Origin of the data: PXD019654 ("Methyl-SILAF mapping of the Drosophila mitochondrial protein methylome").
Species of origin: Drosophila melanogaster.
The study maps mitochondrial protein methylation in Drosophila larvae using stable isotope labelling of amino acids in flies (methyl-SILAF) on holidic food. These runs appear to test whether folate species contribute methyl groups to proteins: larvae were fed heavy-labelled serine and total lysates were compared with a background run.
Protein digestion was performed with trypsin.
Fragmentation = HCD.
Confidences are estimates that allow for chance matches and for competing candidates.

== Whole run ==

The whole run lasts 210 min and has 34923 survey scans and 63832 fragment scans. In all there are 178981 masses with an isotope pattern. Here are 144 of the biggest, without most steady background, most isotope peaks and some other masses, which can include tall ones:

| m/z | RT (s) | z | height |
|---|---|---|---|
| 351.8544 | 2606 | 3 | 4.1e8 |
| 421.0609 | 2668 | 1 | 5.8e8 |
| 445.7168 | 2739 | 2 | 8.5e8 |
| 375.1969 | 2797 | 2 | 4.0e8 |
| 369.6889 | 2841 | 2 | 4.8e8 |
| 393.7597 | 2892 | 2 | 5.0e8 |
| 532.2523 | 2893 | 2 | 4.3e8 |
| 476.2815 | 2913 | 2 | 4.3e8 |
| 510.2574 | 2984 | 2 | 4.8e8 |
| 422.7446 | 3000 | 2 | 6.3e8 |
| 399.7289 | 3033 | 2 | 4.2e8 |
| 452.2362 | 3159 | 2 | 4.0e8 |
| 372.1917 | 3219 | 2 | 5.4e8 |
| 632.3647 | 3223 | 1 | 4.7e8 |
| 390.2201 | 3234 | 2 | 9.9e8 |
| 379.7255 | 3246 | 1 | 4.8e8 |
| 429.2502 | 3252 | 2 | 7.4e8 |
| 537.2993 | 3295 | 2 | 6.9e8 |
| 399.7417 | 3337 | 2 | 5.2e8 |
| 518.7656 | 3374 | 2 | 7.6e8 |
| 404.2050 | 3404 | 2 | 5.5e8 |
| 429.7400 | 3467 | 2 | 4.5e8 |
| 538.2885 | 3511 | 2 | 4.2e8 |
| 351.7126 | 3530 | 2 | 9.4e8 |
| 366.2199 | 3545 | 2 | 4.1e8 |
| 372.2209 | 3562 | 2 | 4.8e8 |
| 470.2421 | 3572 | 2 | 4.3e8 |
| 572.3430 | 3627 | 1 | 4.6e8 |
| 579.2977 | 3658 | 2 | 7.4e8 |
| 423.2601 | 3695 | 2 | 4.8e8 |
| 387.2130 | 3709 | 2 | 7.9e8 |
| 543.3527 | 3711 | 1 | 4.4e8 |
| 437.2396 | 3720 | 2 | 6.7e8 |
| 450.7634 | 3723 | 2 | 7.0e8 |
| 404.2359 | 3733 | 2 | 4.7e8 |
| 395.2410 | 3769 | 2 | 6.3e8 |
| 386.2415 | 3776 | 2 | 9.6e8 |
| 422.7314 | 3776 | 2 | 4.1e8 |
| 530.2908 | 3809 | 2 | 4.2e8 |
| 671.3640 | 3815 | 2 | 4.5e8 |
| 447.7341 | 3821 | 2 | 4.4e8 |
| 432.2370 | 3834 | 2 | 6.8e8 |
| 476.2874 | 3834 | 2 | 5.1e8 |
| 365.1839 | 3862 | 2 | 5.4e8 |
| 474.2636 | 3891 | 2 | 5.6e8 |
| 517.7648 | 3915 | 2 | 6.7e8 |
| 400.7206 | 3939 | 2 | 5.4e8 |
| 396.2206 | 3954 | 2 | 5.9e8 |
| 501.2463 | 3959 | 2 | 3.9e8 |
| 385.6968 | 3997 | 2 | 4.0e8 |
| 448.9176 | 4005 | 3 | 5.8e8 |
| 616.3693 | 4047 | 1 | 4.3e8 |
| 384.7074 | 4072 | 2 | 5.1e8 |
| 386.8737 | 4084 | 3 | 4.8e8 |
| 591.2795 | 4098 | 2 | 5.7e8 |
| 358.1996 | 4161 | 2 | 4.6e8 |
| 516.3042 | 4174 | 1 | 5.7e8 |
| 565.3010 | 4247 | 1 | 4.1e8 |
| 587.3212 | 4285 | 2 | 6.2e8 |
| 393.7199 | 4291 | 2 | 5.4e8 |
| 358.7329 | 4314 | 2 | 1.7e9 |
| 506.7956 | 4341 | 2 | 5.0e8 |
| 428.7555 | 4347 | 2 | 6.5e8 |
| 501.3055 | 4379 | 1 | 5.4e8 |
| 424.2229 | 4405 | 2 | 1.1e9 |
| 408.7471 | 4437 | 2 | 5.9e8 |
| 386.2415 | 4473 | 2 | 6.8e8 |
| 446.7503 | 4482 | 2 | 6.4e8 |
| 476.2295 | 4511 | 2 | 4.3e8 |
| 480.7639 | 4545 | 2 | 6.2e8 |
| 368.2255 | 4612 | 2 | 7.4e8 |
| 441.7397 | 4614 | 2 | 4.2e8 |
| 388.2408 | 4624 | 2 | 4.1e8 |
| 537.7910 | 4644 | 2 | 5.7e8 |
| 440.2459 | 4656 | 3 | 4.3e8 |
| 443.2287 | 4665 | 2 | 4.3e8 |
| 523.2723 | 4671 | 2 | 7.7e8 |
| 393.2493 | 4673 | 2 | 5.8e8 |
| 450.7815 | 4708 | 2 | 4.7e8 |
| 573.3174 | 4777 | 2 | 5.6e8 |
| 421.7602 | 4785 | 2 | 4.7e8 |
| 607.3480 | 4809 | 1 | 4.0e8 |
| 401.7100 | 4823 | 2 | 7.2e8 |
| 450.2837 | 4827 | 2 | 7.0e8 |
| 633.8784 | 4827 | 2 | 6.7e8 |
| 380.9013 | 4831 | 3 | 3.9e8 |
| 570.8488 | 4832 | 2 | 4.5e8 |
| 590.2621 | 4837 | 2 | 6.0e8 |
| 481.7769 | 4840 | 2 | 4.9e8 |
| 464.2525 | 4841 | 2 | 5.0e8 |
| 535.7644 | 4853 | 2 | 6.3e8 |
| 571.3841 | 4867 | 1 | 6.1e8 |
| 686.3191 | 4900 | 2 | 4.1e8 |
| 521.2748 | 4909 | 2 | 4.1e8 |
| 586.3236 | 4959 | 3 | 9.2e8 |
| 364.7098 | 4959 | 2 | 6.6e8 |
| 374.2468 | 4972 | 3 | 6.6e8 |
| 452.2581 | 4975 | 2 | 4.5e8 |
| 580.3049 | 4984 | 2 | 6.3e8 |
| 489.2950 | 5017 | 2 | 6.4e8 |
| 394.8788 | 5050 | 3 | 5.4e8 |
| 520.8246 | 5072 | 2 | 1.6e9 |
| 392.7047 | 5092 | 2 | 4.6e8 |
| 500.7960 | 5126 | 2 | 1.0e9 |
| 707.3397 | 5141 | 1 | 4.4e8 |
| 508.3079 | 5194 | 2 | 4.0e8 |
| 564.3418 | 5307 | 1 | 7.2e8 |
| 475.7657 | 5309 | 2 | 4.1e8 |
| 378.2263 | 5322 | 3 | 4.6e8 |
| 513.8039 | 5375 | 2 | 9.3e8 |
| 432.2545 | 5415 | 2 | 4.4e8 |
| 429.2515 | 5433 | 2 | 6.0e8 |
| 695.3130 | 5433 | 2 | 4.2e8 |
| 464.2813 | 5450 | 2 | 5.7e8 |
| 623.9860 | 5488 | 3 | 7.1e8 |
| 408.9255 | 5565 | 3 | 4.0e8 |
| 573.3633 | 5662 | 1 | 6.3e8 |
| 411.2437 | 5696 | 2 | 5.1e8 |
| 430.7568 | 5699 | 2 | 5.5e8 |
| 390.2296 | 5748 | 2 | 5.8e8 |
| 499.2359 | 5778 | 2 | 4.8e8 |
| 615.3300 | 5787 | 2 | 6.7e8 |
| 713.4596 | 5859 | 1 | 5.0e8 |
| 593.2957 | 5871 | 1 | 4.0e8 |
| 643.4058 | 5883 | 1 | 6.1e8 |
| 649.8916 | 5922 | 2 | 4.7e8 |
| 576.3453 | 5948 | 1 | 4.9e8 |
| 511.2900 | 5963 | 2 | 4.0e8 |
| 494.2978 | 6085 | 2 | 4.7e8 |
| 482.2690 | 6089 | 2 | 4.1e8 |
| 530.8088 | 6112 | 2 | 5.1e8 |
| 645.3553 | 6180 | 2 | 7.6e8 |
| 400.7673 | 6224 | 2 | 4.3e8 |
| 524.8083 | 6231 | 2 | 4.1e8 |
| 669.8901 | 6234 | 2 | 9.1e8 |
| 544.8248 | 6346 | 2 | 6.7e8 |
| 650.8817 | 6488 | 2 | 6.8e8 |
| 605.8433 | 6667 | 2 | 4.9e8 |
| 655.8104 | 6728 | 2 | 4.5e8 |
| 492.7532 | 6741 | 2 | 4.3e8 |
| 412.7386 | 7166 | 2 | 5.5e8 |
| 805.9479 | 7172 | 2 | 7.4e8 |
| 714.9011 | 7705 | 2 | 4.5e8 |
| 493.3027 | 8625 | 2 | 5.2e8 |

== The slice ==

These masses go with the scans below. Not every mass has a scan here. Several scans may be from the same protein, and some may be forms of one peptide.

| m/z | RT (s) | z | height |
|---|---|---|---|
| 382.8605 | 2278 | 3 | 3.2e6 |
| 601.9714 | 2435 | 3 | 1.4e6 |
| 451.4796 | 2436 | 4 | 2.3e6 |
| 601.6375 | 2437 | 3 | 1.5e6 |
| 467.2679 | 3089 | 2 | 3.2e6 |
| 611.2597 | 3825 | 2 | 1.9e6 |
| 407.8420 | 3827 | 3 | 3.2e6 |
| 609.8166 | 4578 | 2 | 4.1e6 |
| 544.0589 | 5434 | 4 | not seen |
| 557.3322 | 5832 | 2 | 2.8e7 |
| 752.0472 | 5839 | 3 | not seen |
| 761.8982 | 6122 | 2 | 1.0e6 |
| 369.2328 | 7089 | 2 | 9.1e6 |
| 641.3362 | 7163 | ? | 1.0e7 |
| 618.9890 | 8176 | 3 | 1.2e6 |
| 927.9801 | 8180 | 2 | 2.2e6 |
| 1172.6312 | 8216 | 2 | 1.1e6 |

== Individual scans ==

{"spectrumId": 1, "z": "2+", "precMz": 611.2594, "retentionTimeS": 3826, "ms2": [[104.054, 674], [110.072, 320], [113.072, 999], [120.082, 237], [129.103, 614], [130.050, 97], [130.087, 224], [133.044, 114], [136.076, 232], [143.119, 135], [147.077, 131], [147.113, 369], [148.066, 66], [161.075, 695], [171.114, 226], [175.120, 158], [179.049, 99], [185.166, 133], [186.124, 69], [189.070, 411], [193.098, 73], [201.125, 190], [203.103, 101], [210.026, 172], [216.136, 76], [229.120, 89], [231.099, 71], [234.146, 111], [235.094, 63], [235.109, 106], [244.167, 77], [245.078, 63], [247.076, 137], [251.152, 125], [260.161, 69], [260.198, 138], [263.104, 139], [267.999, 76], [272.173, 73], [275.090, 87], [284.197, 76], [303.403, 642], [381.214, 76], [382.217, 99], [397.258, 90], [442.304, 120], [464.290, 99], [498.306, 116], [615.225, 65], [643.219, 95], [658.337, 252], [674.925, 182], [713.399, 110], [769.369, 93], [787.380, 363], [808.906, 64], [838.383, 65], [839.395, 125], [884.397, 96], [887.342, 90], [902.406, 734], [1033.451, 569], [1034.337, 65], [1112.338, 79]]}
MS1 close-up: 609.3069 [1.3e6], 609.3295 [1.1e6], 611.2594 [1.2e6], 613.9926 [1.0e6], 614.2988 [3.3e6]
Shortlist: {"GMMDEC(cam)THLK": "99%"}
Matched peaks: 104.054 [M immonium], 110.072 [H immonium], 129.103 [y1-H2O], 130.087 [y1-NH3], 133.044 [C(cam) immonium], 147.113 [y1], 161.075 [a2], 189.070 [b2], 245.078 [int DE], 247.076 [int MD], 251.152 [int HL], 260.198 [y2], 397.258 [y3], 498.306 [y4], 658.337 [y5], 769.369 [y6-H2O], 787.380 [y6], 884.397 [y7-H2O], 902.406 [y7], 1033.451 [y8]

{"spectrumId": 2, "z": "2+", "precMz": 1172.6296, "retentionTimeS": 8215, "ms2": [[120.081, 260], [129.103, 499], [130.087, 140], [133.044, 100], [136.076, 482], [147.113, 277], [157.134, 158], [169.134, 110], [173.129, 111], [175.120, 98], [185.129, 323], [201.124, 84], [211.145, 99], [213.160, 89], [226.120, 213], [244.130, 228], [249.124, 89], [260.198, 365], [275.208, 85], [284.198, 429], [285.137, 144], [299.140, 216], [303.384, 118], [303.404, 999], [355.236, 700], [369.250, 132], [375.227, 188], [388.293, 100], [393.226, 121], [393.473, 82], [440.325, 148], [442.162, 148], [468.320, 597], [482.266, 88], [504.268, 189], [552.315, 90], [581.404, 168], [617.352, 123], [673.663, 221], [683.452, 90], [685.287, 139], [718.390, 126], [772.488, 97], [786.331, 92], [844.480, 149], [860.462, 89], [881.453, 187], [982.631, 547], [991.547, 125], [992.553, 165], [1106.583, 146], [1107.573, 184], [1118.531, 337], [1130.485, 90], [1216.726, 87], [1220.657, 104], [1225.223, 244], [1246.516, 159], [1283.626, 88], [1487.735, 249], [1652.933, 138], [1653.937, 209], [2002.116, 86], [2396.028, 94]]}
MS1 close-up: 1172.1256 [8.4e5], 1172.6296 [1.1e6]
Shortlist: unknown

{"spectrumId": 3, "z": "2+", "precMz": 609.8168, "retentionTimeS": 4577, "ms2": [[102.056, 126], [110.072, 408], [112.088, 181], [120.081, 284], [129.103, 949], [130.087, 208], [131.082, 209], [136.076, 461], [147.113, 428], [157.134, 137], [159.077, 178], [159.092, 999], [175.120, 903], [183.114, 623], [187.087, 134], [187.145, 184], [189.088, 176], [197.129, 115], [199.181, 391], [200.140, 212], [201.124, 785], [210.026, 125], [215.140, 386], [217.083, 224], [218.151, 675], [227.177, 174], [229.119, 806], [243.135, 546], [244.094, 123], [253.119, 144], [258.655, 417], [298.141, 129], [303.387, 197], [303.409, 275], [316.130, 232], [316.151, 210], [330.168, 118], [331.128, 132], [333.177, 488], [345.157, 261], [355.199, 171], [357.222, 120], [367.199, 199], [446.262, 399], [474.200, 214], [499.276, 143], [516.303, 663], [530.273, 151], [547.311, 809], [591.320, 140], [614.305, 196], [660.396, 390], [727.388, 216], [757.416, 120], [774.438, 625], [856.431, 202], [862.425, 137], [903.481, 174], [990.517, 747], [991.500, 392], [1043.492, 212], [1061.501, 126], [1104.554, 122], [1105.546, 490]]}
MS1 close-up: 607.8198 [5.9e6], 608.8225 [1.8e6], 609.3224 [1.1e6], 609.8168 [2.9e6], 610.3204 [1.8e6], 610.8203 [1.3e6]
Shortlist: {"LDSENLTIDAK": "99%"}
Matched peaks: 102.056 [E immonium], 129.103 [y1-H2O], 130.087 [y1-NH3], 147.113 [y1], 200.140 [y2-H2O], 201.124 [a2], 218.151 [y2], 229.119 [b2], 298.141 [b3-H2O], 316.151 [b3], 330.168 [int TID], 331.128 [int SEN], 333.177 [y3], 446.262 [y4], 547.311 [y5], 660.396 [y6], 757.416 [y7-NH3], 774.438 [y7], 903.481 [y8], 990.517 [y9], 1105.546 [y10]

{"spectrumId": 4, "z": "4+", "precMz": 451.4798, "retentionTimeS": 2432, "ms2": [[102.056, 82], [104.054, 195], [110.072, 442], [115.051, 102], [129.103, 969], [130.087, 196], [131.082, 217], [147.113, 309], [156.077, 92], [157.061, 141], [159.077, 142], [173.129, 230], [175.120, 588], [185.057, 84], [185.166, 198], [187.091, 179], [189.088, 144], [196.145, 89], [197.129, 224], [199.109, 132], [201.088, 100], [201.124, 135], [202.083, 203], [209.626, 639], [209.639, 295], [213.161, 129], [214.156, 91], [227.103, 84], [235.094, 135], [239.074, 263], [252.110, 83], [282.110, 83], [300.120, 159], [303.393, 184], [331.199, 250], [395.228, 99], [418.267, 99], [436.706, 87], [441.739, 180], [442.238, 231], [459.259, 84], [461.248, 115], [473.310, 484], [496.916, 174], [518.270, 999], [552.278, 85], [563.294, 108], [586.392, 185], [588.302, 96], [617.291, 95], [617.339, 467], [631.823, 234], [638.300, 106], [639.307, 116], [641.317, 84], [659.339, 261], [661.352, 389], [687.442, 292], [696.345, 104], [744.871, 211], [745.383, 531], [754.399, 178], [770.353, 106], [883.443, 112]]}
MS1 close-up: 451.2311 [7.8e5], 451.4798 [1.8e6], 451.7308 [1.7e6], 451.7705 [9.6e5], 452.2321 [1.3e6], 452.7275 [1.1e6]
Shortlist: {"LSNPEHNKEHVGSAQR": "99%"}
Matched peaks: 102.056 [E immonium], 110.072 [H immonium], 173.129 [a2], 175.120 [y1], 201.124 [b2], 461.248 [y4], 496.916 [y13^3+], 518.270 [y5], 563.294 [y10^2+], 617.339 [y6], 631.823 [y11^2+], 696.345 [y12^2+], 744.871 [y13^2+], 754.399 [y7], 883.443 [y8]

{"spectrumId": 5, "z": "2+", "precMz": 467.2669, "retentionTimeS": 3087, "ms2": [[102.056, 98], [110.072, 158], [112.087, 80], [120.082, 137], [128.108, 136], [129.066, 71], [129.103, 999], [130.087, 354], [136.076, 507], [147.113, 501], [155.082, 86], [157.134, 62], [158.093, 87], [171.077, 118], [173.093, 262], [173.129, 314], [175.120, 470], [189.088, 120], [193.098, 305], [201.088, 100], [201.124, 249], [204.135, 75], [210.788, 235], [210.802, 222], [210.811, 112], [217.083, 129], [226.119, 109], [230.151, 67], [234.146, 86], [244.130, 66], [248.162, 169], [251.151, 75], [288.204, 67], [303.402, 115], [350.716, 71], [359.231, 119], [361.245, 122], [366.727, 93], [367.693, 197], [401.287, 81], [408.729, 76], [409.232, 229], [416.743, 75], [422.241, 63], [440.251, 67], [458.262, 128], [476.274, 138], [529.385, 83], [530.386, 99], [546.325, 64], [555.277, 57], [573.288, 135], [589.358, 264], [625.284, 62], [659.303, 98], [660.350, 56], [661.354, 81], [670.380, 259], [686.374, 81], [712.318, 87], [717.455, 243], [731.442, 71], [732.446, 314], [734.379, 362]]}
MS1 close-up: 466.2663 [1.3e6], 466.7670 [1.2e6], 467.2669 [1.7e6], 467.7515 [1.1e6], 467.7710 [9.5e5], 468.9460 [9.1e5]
Shortlist: {"TDKIDITK": "99%"}
Matched peaks: 129.103 [y1-H2O], 130.087 [y1-NH3], 147.113 [y1], 189.088 [a2], 217.083 [b2], 230.151 [y2-H2O], 248.162 [y2], 350.716 [y6-NH3^2+], 359.231 [y6^2+], 361.245 [y3], 416.743 [y7^2+], 440.251 [b4-H2O], 458.262 [b4], 476.274 [y4], 555.277 [b5-H2O], 573.288 [b5], 589.358 [y5], 686.374 [b6], 717.455 [y6]

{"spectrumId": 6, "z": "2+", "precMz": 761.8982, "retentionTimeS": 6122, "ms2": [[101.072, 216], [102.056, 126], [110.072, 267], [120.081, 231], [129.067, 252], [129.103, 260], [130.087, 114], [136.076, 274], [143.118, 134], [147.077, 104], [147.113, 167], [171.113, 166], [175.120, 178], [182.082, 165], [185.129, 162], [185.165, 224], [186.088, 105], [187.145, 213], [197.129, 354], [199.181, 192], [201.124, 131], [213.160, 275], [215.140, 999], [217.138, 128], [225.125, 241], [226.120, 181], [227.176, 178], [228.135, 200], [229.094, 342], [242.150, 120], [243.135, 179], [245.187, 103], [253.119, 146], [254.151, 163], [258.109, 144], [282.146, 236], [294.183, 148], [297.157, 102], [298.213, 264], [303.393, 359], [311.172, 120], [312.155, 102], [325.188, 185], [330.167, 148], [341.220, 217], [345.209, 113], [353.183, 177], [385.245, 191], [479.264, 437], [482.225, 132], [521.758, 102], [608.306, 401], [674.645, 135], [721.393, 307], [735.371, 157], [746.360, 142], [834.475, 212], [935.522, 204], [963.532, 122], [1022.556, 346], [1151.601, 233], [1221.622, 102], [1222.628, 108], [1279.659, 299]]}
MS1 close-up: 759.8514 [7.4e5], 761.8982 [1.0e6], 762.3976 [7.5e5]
Shortlist: {"EIGAESTLIEGQFK with an M+1 precursor": "99%"}
Matched peaks: 101.072 [Q immonium], 102.056 [a1], 120.081 [F immonium], 129.067 [int GA], 129.103 [y1-H2O], 130.087 [y1-NH3], 143.118 [int IG-CO], 147.113 [y1], 171.113 [int IG], 186.088 [int GQ], 199.181 [int LI-CO], 215.140 [a2], 225.125 [b2-H2O], 227.176 [int LI], 242.150 [int IGA], 243.135 [b2], 258.109 [int GAE], 282.146 [b3-H2O], 294.183 [y2], 353.183 [b4-H2O], 479.264 [y4], 482.225 [b5-H2O], 608.306 [y5], 721.393 [y6], 834.475 [y7], 935.522 [y8], 1022.556 [y9], 1151.601 [y10], 1222.628 [y11], 1279.659 [y12]

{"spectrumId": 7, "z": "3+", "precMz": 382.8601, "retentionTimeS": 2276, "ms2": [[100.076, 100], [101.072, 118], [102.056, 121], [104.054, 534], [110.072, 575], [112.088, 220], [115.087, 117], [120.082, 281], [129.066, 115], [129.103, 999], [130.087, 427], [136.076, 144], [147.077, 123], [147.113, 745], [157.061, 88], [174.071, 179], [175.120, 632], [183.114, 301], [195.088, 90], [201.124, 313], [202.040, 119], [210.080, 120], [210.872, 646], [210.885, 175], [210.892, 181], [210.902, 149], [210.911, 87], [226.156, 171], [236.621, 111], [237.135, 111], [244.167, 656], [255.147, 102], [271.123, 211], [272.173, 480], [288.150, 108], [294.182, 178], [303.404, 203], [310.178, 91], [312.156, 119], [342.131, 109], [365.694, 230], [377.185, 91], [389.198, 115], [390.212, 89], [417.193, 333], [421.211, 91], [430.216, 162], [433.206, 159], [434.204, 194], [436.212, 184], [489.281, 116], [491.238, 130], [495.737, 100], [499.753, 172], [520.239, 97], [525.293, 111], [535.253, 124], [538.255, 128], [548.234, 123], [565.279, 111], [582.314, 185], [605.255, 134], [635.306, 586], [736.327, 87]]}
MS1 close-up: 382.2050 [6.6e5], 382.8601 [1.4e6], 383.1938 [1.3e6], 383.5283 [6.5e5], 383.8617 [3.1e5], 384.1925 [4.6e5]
Shortlist: {"MREMGNRPR": "99%"}
Matched peaks: 102.056 [E immonium], 104.054 [M immonium], 112.088 [R-NH3 immonium], 175.120 [y1], 255.147 [y2-NH3], 271.123 [b2-NH3], 272.173 [y2], 288.150 [b2], 365.694 [y6^2+], 377.185 [precursor-NH3^3+], 389.198 [a3], 417.193 [b3], 421.211 [y7-H2O^2+], 430.216 [y7^2+], 499.753 [y8-NH3^2+], 520.239 [a4], 525.293 [y4-NH3], 548.234 [b4], 582.314 [y5-NH3], 605.255 [b5]

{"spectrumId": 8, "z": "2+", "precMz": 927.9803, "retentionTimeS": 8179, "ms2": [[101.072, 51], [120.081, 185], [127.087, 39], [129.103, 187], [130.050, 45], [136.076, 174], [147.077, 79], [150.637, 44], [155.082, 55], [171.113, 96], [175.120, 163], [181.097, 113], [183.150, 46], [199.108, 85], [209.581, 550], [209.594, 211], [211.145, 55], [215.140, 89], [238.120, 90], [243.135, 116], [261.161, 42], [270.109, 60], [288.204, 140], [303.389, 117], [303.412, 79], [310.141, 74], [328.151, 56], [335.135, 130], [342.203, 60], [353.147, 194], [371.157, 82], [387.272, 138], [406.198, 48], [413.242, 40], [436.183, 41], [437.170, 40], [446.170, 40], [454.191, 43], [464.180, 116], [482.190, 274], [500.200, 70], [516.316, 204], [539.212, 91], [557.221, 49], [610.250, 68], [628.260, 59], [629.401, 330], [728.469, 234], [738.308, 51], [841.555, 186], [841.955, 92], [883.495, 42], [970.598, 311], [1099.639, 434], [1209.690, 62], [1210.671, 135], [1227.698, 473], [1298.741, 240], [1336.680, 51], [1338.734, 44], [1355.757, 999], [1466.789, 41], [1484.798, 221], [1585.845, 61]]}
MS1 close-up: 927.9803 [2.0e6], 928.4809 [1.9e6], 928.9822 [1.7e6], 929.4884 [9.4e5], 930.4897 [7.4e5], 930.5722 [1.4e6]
Shortlist: {"DGPTEGAQEELVLEVLR": "99%"}
Matched peaks: 101.072 [Q immonium], 127.087 [int GP-CO], 155.082 [int GP], 171.113 [int PT-CO], 175.120 [y1], 181.097 [int PT-H2O], 199.108 [int PT], 215.140 [int EL-CO], 243.135 [int EL], 270.109 [b3], 288.204 [y2], 310.141 [int PTE-H2O], 328.151 [int PTE], 342.203 [int ELV], 353.147 [b4-H2O], 371.157 [b4], 387.272 [y3], 482.190 [b5-H2O], 500.200 [b5], 516.316 [y4], 539.212 [b6-H2O], 557.221 [b6], 610.250 [b7-H2O], 628.260 [b7], 629.401 [y5], 728.469 [y6], 738.308 [b8-H2O], 841.555 [y7], 841.955 [y15^2+], 970.598 [y8], 1099.639 [y9], 1209.690 [y10-H2O], 1210.671 [y10-NH3], 1227.698 [y10], 1298.741 [y11], 1338.734 [y12-NH3], 1355.757 [y12], 1466.789 [y13-H2O], 1484.798 [y13], 1585.845 [y14]

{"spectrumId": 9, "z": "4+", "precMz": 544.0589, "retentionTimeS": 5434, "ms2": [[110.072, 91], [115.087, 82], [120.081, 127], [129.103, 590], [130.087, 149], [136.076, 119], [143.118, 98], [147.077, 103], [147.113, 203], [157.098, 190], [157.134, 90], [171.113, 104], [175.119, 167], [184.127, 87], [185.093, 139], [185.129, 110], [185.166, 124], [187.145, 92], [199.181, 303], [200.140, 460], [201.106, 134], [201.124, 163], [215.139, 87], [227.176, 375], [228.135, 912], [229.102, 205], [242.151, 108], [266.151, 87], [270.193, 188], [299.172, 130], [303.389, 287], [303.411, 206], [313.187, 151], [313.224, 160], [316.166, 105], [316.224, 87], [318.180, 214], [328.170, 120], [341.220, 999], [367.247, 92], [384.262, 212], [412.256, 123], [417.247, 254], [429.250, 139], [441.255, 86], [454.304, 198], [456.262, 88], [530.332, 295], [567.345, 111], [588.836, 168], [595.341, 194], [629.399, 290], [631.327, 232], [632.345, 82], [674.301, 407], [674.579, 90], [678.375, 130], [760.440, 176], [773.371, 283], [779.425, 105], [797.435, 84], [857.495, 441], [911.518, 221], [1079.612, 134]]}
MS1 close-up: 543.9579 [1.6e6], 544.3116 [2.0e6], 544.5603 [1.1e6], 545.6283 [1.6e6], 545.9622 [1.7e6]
Shortlist: {"RLPPMTTISPPAPPKEEAIK": "90%"}
Matched peaks: 129.103 [y1-H2O], 130.087 [y1-NH3], 147.113 [y1], 175.119 [b3-H2O^2+], 184.127 [b3^2+], 270.193 [b2], 313.224 [y3-H2O], 367.247 [b3], 456.262 [y8^2+], 567.345 [a5], 588.836 [y11^2+], 595.341 [b5], 632.345 [y12^2+], 678.375 [b6-H2O], 779.425 [b7-H2O], 797.435 [b7], 911.518 [y8], 1079.612 [y10]

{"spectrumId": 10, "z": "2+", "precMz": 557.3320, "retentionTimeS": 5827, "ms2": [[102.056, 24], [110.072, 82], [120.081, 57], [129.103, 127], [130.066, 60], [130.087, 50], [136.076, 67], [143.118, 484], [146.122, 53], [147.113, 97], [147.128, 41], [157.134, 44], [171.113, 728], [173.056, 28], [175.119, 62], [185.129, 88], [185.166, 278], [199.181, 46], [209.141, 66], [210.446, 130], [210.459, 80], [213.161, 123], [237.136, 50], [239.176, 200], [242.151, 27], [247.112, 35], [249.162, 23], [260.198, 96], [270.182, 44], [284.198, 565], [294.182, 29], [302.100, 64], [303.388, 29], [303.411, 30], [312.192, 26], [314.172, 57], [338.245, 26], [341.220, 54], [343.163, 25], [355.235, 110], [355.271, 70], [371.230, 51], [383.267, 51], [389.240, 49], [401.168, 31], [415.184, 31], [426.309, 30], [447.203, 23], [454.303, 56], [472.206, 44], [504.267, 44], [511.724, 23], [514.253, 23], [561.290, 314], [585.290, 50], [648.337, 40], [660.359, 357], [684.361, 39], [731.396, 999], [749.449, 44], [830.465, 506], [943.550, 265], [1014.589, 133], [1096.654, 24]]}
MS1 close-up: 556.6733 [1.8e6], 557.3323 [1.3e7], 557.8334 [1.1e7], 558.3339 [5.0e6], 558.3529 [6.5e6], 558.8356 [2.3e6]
Shortlist: {"VALVAVGDELK": "99%"}
Matched peaks: 102.056 [E immonium], 129.103 [y1-H2O], 130.087 [y1-NH3], 143.118 [a2], 147.113 [y1], 157.134 [int AL-CO], 171.113 [b2], 173.056 [int GD], 185.129 [int AL], 185.166 [int LV-CO], 213.161 [int LV], 260.198 [y2], 270.182 [int VAV], 284.198 [b3], 302.100 [int GDE], 343.163 [int AVGD], 355.235 [int ALVA], 355.271 [a4], 371.230 [y3-H2O], 383.267 [b4], 389.240 [y3], 401.168 [int VGDE], 415.184 [int GDEL], 426.309 [a5], 454.303 [b5], 504.267 [y4], 561.290 [y5], 660.359 [y6], 731.396 [y7], 830.465 [y8], 943.550 [y9], 1014.589 [y10]

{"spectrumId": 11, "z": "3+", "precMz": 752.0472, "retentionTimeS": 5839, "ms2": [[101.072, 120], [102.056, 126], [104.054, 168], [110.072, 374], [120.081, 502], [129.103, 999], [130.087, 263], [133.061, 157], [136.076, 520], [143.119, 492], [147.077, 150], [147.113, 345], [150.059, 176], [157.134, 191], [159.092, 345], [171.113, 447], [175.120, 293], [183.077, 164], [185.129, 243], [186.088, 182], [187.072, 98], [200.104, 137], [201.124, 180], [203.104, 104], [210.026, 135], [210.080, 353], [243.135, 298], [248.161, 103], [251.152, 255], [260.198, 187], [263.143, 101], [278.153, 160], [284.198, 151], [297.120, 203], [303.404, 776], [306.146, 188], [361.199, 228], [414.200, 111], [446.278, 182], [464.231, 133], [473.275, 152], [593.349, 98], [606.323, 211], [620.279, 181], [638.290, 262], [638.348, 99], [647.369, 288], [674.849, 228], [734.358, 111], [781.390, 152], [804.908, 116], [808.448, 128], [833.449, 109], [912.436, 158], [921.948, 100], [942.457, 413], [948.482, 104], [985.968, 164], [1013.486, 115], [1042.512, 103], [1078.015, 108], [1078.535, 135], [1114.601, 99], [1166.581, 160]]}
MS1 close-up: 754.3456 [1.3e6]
Shortlist: {"VAIETEETSKDSGSTLTNLMK": "90%"}
Matched peaks: 102.056 [E immonium], 104.054 [M immonium], 129.103 [y1-H2O], 130.087 [y1-NH3], 143.119 [a2], 147.113 [y1], 171.113 [b2], 278.153 [y2], 284.198 [b3], 606.323 [y5], 912.436 [y17-H2O^2+], 942.457 [b9-H2O], 985.968 [y18^2+], 1042.512 [y19^2+], 1078.015 [y20^2+], 1166.581 [y11]

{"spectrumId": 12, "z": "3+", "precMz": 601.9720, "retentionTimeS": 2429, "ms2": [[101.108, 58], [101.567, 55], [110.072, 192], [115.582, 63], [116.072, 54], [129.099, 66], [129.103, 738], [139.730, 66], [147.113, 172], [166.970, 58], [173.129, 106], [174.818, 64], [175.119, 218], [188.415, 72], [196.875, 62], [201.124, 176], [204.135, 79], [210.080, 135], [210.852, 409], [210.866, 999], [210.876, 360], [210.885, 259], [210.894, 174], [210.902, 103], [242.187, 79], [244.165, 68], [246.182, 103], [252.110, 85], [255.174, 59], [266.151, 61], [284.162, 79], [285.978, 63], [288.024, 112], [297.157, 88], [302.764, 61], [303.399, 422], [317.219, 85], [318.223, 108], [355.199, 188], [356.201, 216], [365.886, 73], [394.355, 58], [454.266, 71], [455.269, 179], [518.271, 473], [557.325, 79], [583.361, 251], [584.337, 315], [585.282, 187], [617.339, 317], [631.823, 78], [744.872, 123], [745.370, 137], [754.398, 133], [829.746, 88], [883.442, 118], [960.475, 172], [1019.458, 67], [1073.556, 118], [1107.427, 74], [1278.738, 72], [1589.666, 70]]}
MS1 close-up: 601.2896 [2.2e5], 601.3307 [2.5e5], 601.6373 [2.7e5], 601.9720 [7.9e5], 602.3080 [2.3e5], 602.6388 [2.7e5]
Shortlist: {"LSNPEHNKEHVGSAQR with an M+1 precursor": "99%"}
Matched peaks: 101.108 [K immonium], 110.072 [H immonium], 173.129 [a2], 175.119 [y1], 201.124 [b2], 297.157 [b3-H2O], 518.271 [y5], 617.339 [y6], 631.823 [y11^2+], 744.872 [y13^2+], 745.370 [y13^2+ isotope], 754.398 [y7], 883.442 [y8]

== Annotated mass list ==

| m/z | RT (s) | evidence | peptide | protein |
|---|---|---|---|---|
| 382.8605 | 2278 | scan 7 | MREMGNRPR | mRpL2-RA |
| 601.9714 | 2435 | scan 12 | LSNPEHNKEHVGSAQR with an M+1 precursor | mRpL2-RA |
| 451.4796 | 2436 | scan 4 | LSNPEHNKEHVGSAQR | mRpL2-RA |
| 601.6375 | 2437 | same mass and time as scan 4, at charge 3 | LSNPEHNKEHVGSAQR | mRpL2-RA |
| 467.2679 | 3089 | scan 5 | TDKIDITK | Abhd18 |
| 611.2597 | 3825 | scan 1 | GMMDEC(cam)THLK | Abhd18 |
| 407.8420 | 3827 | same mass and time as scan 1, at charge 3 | GMMDEC(cam)THLK | Abhd18 |
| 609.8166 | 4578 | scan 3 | LDSENLTIDAK | Abhd18 |
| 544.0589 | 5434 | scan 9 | RLPPMTTISPPAPPKEEAIK | mRpL2-RA |
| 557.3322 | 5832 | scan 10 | VALVAVGDELK | mRpL2-RA |
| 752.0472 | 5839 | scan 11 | VAIETEETSKDSGSTLTNLMK | Abhd18 |
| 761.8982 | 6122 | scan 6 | EIGAESTLIEGQFK with an M+1 precursor | Abhd18 |
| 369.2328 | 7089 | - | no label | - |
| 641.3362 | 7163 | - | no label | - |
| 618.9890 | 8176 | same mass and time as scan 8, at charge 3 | DGPTEGAQEELVLEVLR | mRpL2-RA |
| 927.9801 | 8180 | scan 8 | DGPTEGAQEELVLEVLR | mRpL2-RA |
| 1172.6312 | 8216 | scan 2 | no label | - |

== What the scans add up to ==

- Scans 1, 3, 5, 6 and 11: 5 peptides of Uncharacterized protein, isoform B (Abhd18, Q8IQI5). These scans cover residues 60-73, 334-344, 351-371, 382-389 and 403-412 of its 510 residues.
- Scans 4, 7, 8, 9, 10 and 12: 5 peptides of FI07257p (mRpL2-RA, B5RJ52). These scans cover residues 119-135, 143-153, 251-275 and 292-311 of its 316 residues.